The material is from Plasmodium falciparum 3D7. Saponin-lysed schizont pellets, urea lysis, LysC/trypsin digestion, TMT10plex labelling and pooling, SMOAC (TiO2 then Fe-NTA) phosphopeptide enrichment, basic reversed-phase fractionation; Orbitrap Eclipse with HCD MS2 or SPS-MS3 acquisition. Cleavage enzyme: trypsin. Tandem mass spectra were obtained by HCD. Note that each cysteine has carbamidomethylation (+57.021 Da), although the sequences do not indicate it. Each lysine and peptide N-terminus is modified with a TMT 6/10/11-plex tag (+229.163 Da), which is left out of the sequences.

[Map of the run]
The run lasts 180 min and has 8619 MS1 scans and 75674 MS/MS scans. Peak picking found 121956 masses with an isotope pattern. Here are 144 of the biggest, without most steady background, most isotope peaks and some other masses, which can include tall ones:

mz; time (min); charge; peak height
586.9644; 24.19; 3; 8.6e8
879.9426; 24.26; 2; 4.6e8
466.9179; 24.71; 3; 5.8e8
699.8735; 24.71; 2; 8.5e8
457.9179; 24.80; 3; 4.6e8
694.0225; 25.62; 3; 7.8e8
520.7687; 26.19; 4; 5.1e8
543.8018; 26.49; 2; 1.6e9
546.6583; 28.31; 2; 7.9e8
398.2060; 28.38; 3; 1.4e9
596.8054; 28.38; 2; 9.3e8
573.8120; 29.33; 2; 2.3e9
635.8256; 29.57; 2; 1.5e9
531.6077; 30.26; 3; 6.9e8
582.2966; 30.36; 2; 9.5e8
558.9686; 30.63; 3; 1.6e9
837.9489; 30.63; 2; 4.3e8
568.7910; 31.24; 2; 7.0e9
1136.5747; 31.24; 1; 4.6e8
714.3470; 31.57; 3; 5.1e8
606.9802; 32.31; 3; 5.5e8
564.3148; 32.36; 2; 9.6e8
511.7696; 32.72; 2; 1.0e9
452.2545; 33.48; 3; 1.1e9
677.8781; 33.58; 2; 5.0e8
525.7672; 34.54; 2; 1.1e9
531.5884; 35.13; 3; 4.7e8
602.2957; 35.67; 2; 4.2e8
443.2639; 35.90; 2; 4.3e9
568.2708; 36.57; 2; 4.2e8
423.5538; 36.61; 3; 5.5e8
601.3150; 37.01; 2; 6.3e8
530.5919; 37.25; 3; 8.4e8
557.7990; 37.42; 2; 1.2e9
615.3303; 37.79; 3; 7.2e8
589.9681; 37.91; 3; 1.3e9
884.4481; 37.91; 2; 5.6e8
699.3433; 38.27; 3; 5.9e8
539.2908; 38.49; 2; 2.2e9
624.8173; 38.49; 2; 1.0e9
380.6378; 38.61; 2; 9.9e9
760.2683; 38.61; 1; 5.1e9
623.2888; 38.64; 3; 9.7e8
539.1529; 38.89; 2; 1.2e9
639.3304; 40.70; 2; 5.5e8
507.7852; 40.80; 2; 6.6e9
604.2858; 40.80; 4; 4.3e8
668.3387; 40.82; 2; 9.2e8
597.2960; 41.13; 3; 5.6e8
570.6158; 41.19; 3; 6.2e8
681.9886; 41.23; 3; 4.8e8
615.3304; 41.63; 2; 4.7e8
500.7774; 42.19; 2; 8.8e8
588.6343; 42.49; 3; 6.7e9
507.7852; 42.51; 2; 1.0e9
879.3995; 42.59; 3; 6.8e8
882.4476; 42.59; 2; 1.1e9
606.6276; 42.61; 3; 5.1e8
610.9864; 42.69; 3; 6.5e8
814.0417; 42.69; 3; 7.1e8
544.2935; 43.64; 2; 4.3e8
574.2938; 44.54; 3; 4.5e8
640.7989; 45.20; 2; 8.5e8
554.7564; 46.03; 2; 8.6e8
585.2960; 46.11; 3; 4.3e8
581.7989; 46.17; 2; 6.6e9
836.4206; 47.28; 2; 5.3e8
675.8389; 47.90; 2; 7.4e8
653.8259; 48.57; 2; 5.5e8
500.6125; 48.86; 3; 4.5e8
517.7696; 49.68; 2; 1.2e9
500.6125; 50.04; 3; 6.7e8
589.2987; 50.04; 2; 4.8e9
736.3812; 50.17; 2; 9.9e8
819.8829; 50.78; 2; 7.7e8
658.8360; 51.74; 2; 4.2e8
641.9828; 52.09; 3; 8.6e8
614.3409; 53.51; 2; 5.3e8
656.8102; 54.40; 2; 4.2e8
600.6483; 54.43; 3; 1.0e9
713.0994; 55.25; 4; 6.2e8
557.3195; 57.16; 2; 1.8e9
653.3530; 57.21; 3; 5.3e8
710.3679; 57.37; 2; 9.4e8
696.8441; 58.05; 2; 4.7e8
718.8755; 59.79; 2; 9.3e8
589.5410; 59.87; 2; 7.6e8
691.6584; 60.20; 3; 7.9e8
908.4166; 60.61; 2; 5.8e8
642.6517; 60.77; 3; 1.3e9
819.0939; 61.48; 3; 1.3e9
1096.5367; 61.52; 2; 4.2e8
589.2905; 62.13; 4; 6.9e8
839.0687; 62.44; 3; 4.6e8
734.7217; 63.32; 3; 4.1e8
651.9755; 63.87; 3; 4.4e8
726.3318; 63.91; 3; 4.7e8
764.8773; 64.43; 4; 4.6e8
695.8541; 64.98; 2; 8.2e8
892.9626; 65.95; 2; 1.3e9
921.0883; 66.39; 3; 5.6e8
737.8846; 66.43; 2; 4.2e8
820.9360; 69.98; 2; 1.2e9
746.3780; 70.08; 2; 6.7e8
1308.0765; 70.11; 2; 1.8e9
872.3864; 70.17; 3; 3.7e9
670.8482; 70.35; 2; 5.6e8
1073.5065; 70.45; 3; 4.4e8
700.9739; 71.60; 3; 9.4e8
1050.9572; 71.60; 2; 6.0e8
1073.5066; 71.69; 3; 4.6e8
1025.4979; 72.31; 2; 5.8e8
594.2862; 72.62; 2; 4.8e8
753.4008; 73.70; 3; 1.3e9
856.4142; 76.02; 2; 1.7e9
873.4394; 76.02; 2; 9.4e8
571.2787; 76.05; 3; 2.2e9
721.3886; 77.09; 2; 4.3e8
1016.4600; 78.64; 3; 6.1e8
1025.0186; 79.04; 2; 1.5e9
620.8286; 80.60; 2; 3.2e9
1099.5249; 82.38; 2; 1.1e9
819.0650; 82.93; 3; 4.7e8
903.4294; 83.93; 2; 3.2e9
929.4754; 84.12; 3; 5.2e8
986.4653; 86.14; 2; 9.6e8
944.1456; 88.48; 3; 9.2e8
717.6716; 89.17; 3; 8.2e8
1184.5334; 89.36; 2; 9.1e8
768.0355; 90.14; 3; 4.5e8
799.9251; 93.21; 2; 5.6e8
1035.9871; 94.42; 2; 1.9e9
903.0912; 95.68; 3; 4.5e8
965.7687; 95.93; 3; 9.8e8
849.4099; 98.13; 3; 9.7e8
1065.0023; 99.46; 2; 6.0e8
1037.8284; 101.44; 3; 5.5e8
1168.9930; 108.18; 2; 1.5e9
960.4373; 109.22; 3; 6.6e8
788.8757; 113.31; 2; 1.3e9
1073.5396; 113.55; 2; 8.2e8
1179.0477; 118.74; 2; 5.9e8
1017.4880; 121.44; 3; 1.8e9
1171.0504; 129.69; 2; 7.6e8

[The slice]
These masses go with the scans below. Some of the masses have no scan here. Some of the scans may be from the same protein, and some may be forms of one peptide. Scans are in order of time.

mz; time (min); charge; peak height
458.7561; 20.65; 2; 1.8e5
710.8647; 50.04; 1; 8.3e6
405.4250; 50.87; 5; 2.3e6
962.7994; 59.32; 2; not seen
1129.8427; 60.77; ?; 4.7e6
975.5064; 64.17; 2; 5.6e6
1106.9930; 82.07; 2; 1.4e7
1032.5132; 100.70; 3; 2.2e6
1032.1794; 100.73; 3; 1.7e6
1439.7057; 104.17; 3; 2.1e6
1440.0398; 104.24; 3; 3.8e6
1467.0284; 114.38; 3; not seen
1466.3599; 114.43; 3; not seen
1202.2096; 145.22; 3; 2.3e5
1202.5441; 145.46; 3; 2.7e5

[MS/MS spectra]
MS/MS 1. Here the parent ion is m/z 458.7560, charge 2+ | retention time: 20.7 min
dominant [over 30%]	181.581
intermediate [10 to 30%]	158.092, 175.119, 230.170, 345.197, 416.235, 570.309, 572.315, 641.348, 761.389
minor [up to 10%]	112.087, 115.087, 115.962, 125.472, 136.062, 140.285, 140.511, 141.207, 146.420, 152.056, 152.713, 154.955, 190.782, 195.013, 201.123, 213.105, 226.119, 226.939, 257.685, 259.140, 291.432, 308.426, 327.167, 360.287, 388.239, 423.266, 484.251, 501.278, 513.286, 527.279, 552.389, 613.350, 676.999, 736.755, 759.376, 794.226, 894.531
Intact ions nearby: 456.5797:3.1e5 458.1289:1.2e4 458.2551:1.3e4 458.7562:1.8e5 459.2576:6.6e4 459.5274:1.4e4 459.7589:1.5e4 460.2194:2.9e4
Labelled peaks: y_6 572.315, b_1 345.197, b_2 416.235, y_1 175.119, b_4 570.309, cleaved tag 230.170, b_5 641.348, y_1-NH3 158.092, y_5 501.278, a_5 613.350, a_2 388.239, int(APG) 226.119, int(PGAT) 327.167, b_3 513.286, y_5-NH3 484.251, y_2-NH3 259.140, immonium R-NH3 112.087
ID: DAPGATR (99%)
From: transketolase (PF3D7_0610800, C6KSV3)

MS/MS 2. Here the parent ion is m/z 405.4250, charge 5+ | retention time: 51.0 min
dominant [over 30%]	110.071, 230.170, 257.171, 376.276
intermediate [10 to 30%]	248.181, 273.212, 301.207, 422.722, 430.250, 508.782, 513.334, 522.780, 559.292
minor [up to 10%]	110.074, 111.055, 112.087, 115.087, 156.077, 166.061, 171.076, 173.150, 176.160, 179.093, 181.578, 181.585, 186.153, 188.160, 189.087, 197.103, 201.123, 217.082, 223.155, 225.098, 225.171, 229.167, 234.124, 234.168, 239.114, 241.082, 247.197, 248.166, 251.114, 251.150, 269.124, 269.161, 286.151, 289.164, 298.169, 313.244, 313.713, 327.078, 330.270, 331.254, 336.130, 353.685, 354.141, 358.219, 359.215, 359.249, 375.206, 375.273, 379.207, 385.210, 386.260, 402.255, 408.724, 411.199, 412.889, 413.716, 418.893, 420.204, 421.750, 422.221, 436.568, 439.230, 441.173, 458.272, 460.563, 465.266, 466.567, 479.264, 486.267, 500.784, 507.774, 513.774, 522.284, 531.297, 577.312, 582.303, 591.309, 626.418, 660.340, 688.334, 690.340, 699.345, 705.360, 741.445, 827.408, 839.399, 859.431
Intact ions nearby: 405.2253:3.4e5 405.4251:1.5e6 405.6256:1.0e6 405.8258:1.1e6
Labelled peaks: immonium H 110.071, y_1 376.276, cleaved tag 230.170, y_2++ 257.171, b_5++ 422.722, y_2 513.334, b_1 301.207, b_2 430.250, b_3 559.292, b_7++ 522.780, a_1 273.212, b_7-H2O++ 513.774, a_3 531.297, a_2 402.255, b_10++ 699.345, b_4 688.334, int(TD) 217.082, y_3++ 313.713, b_8++ 591.309, int(IH) 251.150, int(SH) 225.098, y_3 626.418, b_5-NH3 827.408, int(LS) 201.123, int(SH-CO) 197.103, immonium R-NH3 112.087, int(ER) 286.151, int(HTD) 354.141, b_10+++ 466.567, int(ERLS) 486.267, b_5-H2O++ 413.716, y_1-NH3 359.249, b_6++ 479.264, b_10-H2O++ 690.340, int(HTD-H2O) 336.130, y_4 741.445, a_4 660.340, int(TD-CO) 189.087, int(IH-CO) 223.155, b_8-H2O++ 582.303, y_5++ 421.750, int(LSHT) 439.230, int(SHTD) 441.173, int(HT) 239.114
ID: AEEERLSHTDIHK (99%)
From: Erythrocyte binding antigen-175 (PF3D7_0731500, Q8IBE8)

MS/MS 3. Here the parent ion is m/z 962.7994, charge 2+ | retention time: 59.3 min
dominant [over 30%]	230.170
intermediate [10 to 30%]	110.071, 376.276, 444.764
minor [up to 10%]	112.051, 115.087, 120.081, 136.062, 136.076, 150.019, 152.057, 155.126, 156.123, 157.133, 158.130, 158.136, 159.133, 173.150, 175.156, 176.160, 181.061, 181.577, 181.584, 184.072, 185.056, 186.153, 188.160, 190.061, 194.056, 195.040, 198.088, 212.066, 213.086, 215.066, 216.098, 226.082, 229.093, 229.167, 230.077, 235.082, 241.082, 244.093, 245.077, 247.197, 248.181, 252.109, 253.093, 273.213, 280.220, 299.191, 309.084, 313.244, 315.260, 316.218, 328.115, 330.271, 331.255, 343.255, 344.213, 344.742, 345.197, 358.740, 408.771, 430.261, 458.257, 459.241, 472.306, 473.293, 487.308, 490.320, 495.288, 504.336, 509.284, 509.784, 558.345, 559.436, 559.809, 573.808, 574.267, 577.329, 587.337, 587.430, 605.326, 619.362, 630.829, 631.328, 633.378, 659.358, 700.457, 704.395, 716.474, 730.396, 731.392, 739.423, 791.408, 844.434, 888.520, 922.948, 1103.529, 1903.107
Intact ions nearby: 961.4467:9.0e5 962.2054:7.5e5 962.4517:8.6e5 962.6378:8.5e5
Labelled peaks: no assignments
ID: not identified

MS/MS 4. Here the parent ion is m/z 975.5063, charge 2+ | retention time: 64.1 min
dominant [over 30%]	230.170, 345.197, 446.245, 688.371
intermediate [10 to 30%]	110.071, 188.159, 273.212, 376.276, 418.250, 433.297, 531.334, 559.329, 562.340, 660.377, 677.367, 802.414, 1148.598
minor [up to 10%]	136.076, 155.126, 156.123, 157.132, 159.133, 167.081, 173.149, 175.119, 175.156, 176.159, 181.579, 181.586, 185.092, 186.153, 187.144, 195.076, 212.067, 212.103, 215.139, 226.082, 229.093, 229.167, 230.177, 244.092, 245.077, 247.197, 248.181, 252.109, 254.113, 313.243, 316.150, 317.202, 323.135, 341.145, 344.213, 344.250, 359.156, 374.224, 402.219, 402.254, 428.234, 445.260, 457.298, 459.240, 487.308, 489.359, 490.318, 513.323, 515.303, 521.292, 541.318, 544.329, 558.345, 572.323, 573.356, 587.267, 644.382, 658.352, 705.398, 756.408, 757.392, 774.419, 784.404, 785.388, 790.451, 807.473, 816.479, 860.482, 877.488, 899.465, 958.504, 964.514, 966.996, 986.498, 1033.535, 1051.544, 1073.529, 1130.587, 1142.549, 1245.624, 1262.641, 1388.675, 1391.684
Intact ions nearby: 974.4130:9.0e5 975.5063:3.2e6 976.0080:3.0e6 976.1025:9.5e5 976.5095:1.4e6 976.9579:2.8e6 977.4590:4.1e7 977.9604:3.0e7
Labelled peaks: cleaved tag 230.170, b_2 446.245, b_1 345.197, b_4 688.371, y_3 562.340, y_2 433.297, a_2 418.250, b_3 559.329, b_5 802.414, y_1 376.276, a_3 531.334, y_9 1148.598, a_4 660.377, y_4 677.367, a_5 774.419, y_3-H2O 544.329, y_7 964.514, y_6 877.488, y_5 790.451, y_8 1051.544, b_2-H2O 428.234, y_10 1262.641, b_3-H2O 541.318, b_5-NH3 785.388, int(PSSSLD) 587.267, y_9-H2O 1130.587, int(TL-CO) 187.144, b_11 1388.675, b_7 986.498, int(EN) 244.092, int(ENP-H2O) 323.135, int(ENP) 341.145, b_6 899.465, b_5-H2O 784.404, y_11 1391.684, b_8 1073.529, int(PS) 185.092, int(TL) 215.139, int(PS-H2O) 167.081, y_10-NH3 1245.624, b_9-H2O 1142.549, a_1 317.202, int(PSSS) 359.156, int(NP) 212.103, int(EN-H2O) 226.082, y_8-H2O 1033.535, a_7 958.504, int(DE) 245.077, int(SLD) 316.150, precursor-NH3++ 966.996
ID: DTLENPSSSLDEGK (99%)
From: Erythrocyte binding antigen-175 (PF3D7_0731500, Q8IBE8)

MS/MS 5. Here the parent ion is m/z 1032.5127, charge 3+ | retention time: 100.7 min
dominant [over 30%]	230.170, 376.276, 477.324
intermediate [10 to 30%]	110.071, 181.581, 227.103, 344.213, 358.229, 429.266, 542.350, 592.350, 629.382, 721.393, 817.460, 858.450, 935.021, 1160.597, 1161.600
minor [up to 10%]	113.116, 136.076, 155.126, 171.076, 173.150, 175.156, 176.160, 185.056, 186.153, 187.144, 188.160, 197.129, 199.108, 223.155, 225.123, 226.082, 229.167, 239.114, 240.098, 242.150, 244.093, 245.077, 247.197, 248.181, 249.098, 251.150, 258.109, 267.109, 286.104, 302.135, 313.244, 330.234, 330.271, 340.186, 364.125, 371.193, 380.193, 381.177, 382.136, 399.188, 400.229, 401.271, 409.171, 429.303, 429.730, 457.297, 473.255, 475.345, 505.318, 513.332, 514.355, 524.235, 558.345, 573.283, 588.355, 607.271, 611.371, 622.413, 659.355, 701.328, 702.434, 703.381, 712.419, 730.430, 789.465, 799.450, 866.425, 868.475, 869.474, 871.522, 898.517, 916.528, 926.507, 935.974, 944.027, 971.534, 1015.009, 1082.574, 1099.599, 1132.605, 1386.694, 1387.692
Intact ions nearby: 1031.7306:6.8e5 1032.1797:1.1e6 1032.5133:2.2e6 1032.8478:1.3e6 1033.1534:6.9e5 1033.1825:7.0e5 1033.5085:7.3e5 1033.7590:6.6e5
Labelled peaks: cleaved tag 230.170, y_1 376.276, y_2 477.324, b_2 429.266, immonium H 110.071, b_1 358.229, b_3 542.350, y_5 858.450, y_4 721.393, b_9 isotope 1161.600, y_3 592.350, b_9 1160.597, b_4 629.382, b_6 817.460, int(EP) 227.103, a_1 330.234, b_5 730.430, b_6-H2O 799.450, y_6 971.534, int(HE) 267.109, int(EP-CO) 199.108, y_5++ 429.730, b_5-H2O 712.419, int(LH) 251.150, b_4-H2O 611.371, int(DE) 245.077, a_2 401.271, b_7 916.528, b_11 isotope 1387.692, int(HE-CO) 239.114, int(SVD) 302.135, a_3 514.355, b_7-H2O 898.517, y_4-H2O 703.381, a_9 1132.605, int(LHE) 380.193, int(LH-CO) 223.155, int(HED-H2O) 364.125, int(LQ) 242.150, a_6 789.465, int(PEL) 340.186, a_5 702.434, int(HED) 382.136, y_7 1099.599, b_11 1386.694, int(HE-H2O) 249.098, y_7-NH3 1082.574
ID: QALSTSVDEPELS[+79.9663]DTLQLHEDTK with an M+1 precursor (60%); or QALSTSVDEPELSDT[+79.9663]LQLHEDTK with an M+1 precursor (35%)
From: Erythrocyte binding antigen-175 (PF3D7_0731500, Q8IBE8)

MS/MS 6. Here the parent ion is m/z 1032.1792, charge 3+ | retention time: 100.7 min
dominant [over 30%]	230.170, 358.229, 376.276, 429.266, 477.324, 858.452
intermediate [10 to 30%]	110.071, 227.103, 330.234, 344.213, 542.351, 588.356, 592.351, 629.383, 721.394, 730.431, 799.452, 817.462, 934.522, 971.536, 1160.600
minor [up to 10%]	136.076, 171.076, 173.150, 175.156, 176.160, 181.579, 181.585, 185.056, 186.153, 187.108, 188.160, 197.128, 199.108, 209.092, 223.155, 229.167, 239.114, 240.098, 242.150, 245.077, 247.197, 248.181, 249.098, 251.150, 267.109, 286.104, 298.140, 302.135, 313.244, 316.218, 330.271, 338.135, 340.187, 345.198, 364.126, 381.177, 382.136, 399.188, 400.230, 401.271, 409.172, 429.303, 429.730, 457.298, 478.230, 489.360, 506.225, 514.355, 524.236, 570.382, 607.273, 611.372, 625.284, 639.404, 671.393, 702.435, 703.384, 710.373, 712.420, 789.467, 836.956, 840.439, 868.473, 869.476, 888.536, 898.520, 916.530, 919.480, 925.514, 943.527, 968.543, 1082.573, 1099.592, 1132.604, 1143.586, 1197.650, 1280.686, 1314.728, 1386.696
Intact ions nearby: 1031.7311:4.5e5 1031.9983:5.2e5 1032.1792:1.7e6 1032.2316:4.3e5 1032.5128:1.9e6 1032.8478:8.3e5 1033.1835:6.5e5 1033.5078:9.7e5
Labelled peaks: cleaved tag 230.170, y_1 376.276, y_2 477.324, b_2 429.266, y_5 858.452, b_1 358.229, y_4 721.394, b_3 542.351, b_9 1160.600, immonium H 110.071, y_3 592.351, b_4 629.383, b_6 817.462, b_5 730.431, y_6 971.536, b_6-H2O 799.452, int(EP) 227.103, a_1 330.234, y_5++ 429.730, b_7 916.530, b_5-H2O 712.420, a_2 401.271, b_7-H2O 898.520, int(HE) 267.109, y_4-H2O 703.384, int(EP-CO) 199.108, a_9 1132.604, a_3 514.355, b_11 1386.696, int(HED) 382.136, int(LH) 251.150, int(DE) 245.077, a_6 789.467, b_4-H2O 611.372, a_7 888.536, y_7 1099.592, int(HE-CO) 239.114, int(PEL) 340.187, a_5 702.435, int(SVD) 302.135, int(HED-H2O) 364.126, y_7-NH3 1082.573, int(LH-CO) 223.155, int(LQ) 242.150, int(EP-H2O) 209.092, int(HE-H2O) 249.098, y_5-H2O 840.439, int(SV) 187.108
ID: QALSTSVDEPELS[+79.9663]DTLQLHEDTK (60%); or QALSTSVDEPELSDT[+79.9663]LQLHEDTK (35%)
From: Erythrocyte binding antigen-175 (PF3D7_0731500, Q8IBE8)

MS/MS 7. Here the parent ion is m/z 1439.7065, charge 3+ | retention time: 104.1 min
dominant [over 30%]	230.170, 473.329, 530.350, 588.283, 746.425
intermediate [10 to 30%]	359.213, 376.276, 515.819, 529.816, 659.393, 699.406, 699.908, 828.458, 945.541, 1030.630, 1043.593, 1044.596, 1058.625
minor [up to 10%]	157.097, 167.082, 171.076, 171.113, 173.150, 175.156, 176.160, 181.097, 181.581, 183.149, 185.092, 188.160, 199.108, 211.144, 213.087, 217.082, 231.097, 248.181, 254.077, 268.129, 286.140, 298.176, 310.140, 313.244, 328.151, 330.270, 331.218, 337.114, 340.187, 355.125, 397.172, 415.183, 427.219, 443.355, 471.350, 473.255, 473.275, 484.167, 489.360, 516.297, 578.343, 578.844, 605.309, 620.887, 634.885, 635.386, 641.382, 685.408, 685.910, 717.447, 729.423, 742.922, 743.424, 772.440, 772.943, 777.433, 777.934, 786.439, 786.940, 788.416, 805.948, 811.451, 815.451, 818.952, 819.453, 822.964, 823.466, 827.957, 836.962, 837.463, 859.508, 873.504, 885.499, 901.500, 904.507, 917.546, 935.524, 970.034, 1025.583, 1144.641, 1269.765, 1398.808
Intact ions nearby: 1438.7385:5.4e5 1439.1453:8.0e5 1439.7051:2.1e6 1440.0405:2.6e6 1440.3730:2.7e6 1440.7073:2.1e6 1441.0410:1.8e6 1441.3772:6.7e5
Labelled peaks: cleaved tag 230.170, y_3 530.350, b_3 588.283, y_5 746.425, y_2 473.329, b_4 945.541, y_8 isotope 1044.596, y_8 1043.593, y_1 376.276, b_5 1058.625, b_8++ isotope 699.908, b_5++ 529.816, a_5 1030.630, b_8++ 699.406, b_11-H2O++ isotope 828.458, b_1 359.213, y_4 659.393, a_4 917.546, b_7++ isotope 635.386, b_10-H2O++ isotope 777.934, b_10++ isotope 786.940, b_4++ 473.275, b_11-H2O++ 827.957, b_9++ isotope 743.424, b_11++ isotope 837.463, b_9++ 742.922, int(PS) 185.092, b_7++ 634.885, int(PT) 199.108, int(PTE-H2O) 310.140, a_1 331.218, int(PT-H2O) 181.097, b_10++ 786.439, b_10-H2O++ 777.433, y_6 859.508, y_4-H2O 641.382, int(KL) 471.350, int(PT-CO) 171.113, b_6++ isotope 578.844, int(TPS-H2O) 268.129, y_9 1144.641, int(TE) 231.097, b_6++ 578.343, b_2 473.255, int(PTE) 328.151, int(LP) 211.144, int(PLE) 340.187, b_11++ 836.962, int(KL-CO) 443.355, int(LP-CO) 183.149, int(PS-H2O) 167.082, int(PLES) 427.219, y_8-H2O 1025.583, int(PSI) 298.176, int(PS-CO) 157.097, int(PTES) 415.183, int(ES) 217.082, int(TPS) 286.140, int(TE-H2O) 213.087
ID: ENDKLPLESSTITS[+79.9663]PTESGSSDTEETPSISEGPK (30%); or ENDKLPLESS[+79.9663]TITSPTESGSSDTEETPSISEGPK (15%); or ENDKLPLESST[+79.9663]ITSPTESGSSDTEETPSISEGPK (10%); or ENDKLPLESSTITSPTESGSS[+79.9663]DTEETPSISEGPK (10%)
From: Erythrocyte binding antigen-175 (PF3D7_0731500, Q8IBE8), if the peptide is right

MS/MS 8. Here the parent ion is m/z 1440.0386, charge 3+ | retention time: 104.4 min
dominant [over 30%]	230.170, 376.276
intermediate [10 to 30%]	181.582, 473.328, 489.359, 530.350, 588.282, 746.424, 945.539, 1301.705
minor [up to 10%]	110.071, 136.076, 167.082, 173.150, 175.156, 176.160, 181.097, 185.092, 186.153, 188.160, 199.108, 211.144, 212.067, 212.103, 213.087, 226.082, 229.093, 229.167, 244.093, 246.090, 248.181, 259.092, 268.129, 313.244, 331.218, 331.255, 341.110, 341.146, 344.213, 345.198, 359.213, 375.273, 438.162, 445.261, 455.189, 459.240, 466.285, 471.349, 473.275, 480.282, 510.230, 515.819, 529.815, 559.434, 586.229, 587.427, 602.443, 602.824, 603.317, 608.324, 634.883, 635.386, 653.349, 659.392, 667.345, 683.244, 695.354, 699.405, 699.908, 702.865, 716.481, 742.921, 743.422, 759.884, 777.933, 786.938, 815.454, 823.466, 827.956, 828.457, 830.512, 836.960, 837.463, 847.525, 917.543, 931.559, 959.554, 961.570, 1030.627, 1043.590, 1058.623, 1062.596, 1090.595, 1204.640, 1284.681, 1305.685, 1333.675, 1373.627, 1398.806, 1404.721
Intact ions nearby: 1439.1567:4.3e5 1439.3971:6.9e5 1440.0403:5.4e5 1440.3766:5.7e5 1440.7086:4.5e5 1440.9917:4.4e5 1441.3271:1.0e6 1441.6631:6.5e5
Labelled peaks: cleaved tag 230.170, y_1 376.276, y_3 530.350, b_3 588.282, y_5 746.424, b_4 945.539, y_2 473.328, y_8 1043.590, b_5 1058.623, b_5++ 529.815, b_8++ isotope 699.908, y_4 659.392, b_11-H2O++ isotope 828.457, a_5 1030.627, b_8++ 699.405, a_2 445.261, a_4 917.543, a_1 331.218, b_11++ isotope 837.463, b_7++ isotope 635.386, b_1 359.213, b_11-H2O++ 827.956, y_24++ 1373.627, b_9++ isotope 743.422, b_9++ 742.921, b_11++ 836.960, b_7++ 634.883, b_4++ 473.275
ID: ENDKLPLESSTITSPTESGSSDTEET[+79.9663]PSISEGPK with an M+1 precursor (40%); or ENDKLPLESSTITS[+79.9663]PTESGSSDTEETPSISEGPK with an M+1 precursor (15%); or ENDKLPLESSTITSPTESGSS[+79.9663]DTEETPSISEGPK with an M+1 precursor (5%)
From: Erythrocyte binding antigen-175 (PF3D7_0731500, Q8IBE8), if the peptide is right

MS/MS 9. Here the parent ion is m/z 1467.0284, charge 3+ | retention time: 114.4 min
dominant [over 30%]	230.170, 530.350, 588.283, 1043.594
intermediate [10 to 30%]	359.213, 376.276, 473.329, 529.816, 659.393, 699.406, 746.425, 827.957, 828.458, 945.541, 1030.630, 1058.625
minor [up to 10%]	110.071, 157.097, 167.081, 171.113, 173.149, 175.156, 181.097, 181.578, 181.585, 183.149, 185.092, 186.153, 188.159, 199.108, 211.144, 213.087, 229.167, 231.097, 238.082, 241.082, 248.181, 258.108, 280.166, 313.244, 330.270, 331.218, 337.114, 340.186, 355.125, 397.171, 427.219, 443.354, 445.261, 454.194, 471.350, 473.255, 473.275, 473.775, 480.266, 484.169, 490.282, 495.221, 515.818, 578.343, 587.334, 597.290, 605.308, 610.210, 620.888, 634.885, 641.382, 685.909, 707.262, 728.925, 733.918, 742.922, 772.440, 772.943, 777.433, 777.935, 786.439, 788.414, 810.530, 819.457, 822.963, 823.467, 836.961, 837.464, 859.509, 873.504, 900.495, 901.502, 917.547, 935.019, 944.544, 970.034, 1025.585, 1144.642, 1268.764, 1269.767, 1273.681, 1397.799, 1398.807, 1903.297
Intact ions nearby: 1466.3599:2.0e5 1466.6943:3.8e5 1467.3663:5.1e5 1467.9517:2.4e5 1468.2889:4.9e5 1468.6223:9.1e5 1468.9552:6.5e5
Labelled peaks: cleaved tag 230.170, y_3 530.350, b_3 588.283, y_8 1043.594, b_4 945.541, y_2 473.329, y_5 746.425, y_1 376.276, b_5 1058.625, a_5 1030.630, b_11-H3PO4++ isotope 828.458, y_4 659.393, b_8++ 699.406, b_5++ 529.816, b_11-H3PO4++ 827.957, b_1 359.213, y_9 1144.642, b_10-H3PO4++ isotope 777.935, a_4 917.547, b_9++ 742.922, b_10-H3PO4++ 777.433, b_7++ 634.885, b_6++ 578.343, int(PLE) 340.186, y_6 859.509, y_4-H2O 641.382, int(KL) 471.350, y_8-H2O 1025.585, int(LP-CO) 183.149, a_1 331.218, int(PT-H2O) 181.097, b_8 isotope 1398.807, int(LP) 211.144, b_2 473.255, int(PS) 185.092, y_7++ 473.775, b_8 1397.799, a_2 445.261, int(PS-H2O) 167.081, int(PT-CO) 171.113, y_10 1273.681, b_13-H3PO4++ 935.019, int(TE) 231.097, int(PS-CO) 157.097, int(PT) 199.108, int(TE-H2O) 213.087, int(NDK) 587.334, int(KL-CO) 443.354, b_4++ 473.275, b_7 isotope 1269.767, int(PLES) 427.219, b_9-H2O++ 733.918, b_7 1268.764
ID: ENDKLPLESS[+79.9663]TITS[+79.9663]PTESGSSDTEETPSISEGPK with an M+2 precursor (15%); or ENDKLPLES[+79.9663]STITS[+79.9663]PTESGSSDTEETPSISEGPK with an M+2 precursor (10%); or ENDKLPLESST[+79.9663]ITS[+79.9663]PTESGSSDTEETPSISEGPK with an M+2 precursor (10%)
From: Erythrocyte binding antigen-175 (PF3D7_0731500, Q8IBE8), if the peptide is right

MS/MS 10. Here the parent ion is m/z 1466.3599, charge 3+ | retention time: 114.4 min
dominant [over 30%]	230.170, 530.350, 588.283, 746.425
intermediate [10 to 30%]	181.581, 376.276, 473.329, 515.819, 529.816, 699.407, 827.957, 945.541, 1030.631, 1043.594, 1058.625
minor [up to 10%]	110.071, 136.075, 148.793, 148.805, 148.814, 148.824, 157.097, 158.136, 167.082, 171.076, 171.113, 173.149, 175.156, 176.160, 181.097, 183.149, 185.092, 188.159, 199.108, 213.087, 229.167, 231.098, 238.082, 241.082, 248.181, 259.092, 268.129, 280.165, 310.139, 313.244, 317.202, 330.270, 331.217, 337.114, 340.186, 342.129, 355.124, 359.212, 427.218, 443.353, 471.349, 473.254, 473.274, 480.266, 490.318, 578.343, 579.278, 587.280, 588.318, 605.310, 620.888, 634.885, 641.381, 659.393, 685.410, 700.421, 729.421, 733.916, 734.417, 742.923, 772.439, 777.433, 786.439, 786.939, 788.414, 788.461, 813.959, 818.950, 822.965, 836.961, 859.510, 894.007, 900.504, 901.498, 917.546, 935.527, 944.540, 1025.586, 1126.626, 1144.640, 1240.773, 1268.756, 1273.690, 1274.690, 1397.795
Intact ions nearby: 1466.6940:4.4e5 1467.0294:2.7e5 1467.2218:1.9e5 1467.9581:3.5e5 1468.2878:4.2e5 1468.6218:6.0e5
Labelled peaks: cleaved tag 230.170, y_3 530.350, b_3 588.283, y_5 746.425, b_4 945.541, y_2 473.329, y_1 376.276, y_8 1043.594, b_5 1058.625, b_5++ 529.816, b_8++ 699.407, b_11-H3PO4++ 827.957, a_5 1030.631, b_1 359.212, y_4 659.393, b_7++ 634.885, b_9++ 742.923, b_4++ 473.274, a_4 917.546, y_6 859.510, int(PS) 185.092, b_10-H3PO4++ 777.433, y_9 1144.640, int(KL) 471.349, b_6++ 578.343, y_4-H2O 641.381, a_1 331.217, y_8-H2O 1025.586, int(PT) 199.108, int(KL-CO) 443.353, b_9-H2O++ isotope 734.417, a_7 1240.773, int(PLES) 427.218, b_2 473.254, int(NDKL) 700.421, int(PLE) 340.186, y_10 isotope 1274.690, b_7 1268.756, int(PT-H2O) 181.097, int(PS-CO) 157.097, y_10 1273.690, int(TE) 231.098, b_8 1397.795, int(EE-H2O) 241.082, int(PT-CO) 171.113, int(EE) 259.092, int(TE-H2O) 213.087, b_9-H2O++ 733.916, y_9-H2O 1126.626, int(PS-H2O) 167.082
ID: ENDKLPLESS[+79.9663]TITS[+79.9663]PTESGSSDTEETPSISEGPK (10%); or ENDKLPLES[+79.9663]STITS[+79.9663]PTESGSSDTEETPSISEGPK (10%); or ENDKLPLESSTITS[+79.9663]PTESGSS[+79.9663]DTEETPSISEGPK (5%); or ENDKLPLESSTITS[+79.9663]PTES[+79.9663]GSSDTEETPSISEGPK (5%)
From: Erythrocyte binding antigen-175 (PF3D7_0731500, Q8IBE8), if the peptide is right

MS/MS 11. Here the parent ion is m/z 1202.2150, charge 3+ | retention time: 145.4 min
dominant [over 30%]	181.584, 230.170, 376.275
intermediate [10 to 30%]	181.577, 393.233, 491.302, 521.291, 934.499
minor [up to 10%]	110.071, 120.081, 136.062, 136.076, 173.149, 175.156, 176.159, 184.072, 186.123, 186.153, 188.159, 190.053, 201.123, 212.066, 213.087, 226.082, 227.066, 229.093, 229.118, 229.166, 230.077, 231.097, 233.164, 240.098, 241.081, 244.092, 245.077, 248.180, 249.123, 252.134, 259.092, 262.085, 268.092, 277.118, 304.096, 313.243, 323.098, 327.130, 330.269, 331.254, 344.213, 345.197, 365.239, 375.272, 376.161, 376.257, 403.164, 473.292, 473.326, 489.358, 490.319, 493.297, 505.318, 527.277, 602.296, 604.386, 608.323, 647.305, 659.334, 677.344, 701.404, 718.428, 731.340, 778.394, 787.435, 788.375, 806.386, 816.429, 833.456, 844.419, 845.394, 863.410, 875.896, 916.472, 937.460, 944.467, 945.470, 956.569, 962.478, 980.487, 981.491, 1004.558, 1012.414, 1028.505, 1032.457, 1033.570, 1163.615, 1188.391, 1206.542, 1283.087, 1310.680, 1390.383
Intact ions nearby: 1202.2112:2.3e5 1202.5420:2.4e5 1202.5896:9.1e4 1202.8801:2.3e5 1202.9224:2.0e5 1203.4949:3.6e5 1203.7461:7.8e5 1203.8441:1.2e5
Labelled peaks: cleaved tag 230.170, y_1 376.275, b_2 521.291, y_2 491.302, y_6 934.499, b_1 393.233, immonium F 120.081, y_4 718.428, immonium Y 136.076, b_5-H3PO4 806.386, y_7 1033.570, y_3 604.386, b_6-H3PO4 863.410, y_5-NH3 816.429, b_4-H3PO4 677.344, int(NNF) 376.161, a_1 365.239, b_3 608.323, y_5 833.456, b_7-H3PO4 962.478, a_2 493.297, y_2-H2O 473.292, y_4-NH3 701.404
ID: YQSS[+79.9663]EGVM[+15.9949]NENNENNFLFEVTDNLDK (95%)
From: Erythrocyte binding antigen-175 (PF3D7_0731500, Q8IBE8)

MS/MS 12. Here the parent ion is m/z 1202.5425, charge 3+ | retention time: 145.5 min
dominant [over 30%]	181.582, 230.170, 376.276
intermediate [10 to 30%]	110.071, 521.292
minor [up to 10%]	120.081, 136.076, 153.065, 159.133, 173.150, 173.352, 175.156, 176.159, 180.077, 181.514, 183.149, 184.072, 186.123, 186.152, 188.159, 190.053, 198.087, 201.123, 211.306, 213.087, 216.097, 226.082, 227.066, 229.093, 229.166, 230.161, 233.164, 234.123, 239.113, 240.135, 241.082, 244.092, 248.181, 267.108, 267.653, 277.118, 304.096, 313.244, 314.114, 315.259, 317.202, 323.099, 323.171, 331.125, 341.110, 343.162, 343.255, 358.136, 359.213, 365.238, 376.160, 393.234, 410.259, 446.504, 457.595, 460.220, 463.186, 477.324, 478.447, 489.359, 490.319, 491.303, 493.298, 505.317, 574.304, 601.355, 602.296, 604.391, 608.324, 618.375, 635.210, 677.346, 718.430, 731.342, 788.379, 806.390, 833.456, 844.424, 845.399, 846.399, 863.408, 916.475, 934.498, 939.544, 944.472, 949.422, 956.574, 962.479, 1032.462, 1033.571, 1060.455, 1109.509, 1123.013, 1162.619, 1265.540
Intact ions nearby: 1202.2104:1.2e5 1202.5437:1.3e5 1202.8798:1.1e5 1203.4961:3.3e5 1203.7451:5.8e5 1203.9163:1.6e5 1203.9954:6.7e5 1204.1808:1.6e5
Labelled peaks: cleaved tag 230.170, y_1 376.276, b_2 521.292, immonium F 120.081, y_6 934.498, immonium Y 136.076, b_1 393.234, y_2 491.303, y_7 1033.571, b_3 608.324, y_5 833.456, y_4 718.430, b_4-H3PO4 677.346, b_5-H3PO4 806.390, int(DNL) 343.162, a_1 365.238, b_6-H3PO4 863.408, b_8-H3PO4 1109.509, b_7-H3PO4 962.479, y_3 604.391, int(NEN) 358.136, y_8 1162.619, int(NNF) 376.160, a_2 493.298, int(TDN) 331.125, a_7 1032.462, b_7 1060.455
ID: YQSS[+79.9663]EGVM[+15.9949]NENNENNFLFEVTDNLDK with an M+1 precursor (50%); or YQSS[+79.9663]EGVM[+15.9949]NEN[+0.9840]NENNFLFEVTDNLDK (10%); or YQSS[+79.9663]EGVM[+15.9949]NENNENN[+0.9840]FLFEVTDNLDK (10%); or YQSS[+79.9663]EGVM[+15.9949]NENNEN[+0.9840]NFLFEVTDNLDK (10%)
From: Erythrocyte binding antigen-175 (PF3D7_0731500, Q8IBE8), if the peptide is right

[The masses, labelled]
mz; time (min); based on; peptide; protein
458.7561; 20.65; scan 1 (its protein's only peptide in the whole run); DAPGATR; transketolase (C6KSV3) (rests on one peptide)
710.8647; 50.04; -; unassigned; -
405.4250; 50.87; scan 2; AEEERLSHTDIHK; Erythrocyte binding antigen-175 (Q8IBE8)
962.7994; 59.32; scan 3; unassigned; -
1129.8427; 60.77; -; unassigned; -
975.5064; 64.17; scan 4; DTLENPSSSLDEGK; Erythrocyte binding antigen-175 (Q8IBE8)
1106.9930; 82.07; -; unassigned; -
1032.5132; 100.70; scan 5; QALSTSVDEPELS[+79.9663]DTLQLHEDTK with an M+1 precursor (site uncertain); Erythrocyte binding antigen-175 (Q8IBE8)
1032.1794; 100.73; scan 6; QALSTSVDEPELS[+79.9663]DTLQLHEDTK (site uncertain); Erythrocyte binding antigen-175 (Q8IBE8)
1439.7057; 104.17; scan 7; ENDKLPLESSTITS[+79.9663]PTESGSSDTEETPSISEGPK (only a guess); Erythrocyte binding antigen-175 (Q8IBE8), if the peptide is right
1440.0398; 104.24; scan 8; ENDKLPLESSTITSPTESGSSDTEET[+79.9663]PSISEGPK with an M+1 precursor (only a guess); Erythrocyte binding antigen-175 (Q8IBE8), if the peptide is right
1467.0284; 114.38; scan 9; ENDKLPLESS[+79.9663]TITS[+79.9663]PTESGSSDTEETPSISEGPK with an M+2 precursor (only a guess); Erythrocyte binding antigen-175 (Q8IBE8), if the peptide is right
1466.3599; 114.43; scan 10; ENDKLPLESS[+79.9663]TITS[+79.9663]PTESGSSDTEETPSISEGPK (only a guess); Erythrocyte binding antigen-175 (Q8IBE8), if the peptide is right
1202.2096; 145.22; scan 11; YQSS[+79.9663]EGVM[+15.9949]NENNENNFLFEVTDNLDK; Erythrocyte binding antigen-175 (Q8IBE8)
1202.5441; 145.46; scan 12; YQSS[+79.9663]EGVM[+15.9949]NENNENNFLFEVTDNLDK with an M+1 precursor (only a guess); Erythrocyte binding antigen-175 (Q8IBE8), if the peptide is right

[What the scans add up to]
- Scans 2, 4, 5, 6 and 11: 4 peptides of Erythrocyte binding antigen-175 (PF3D7_0731500, Q8IBE8). These scans cover residues 870-892, 1041-1054, 1210-1222 and 1446-1471 of its 1502 residues. Scans 7, 8, 9, 10 and 12 may belong here too.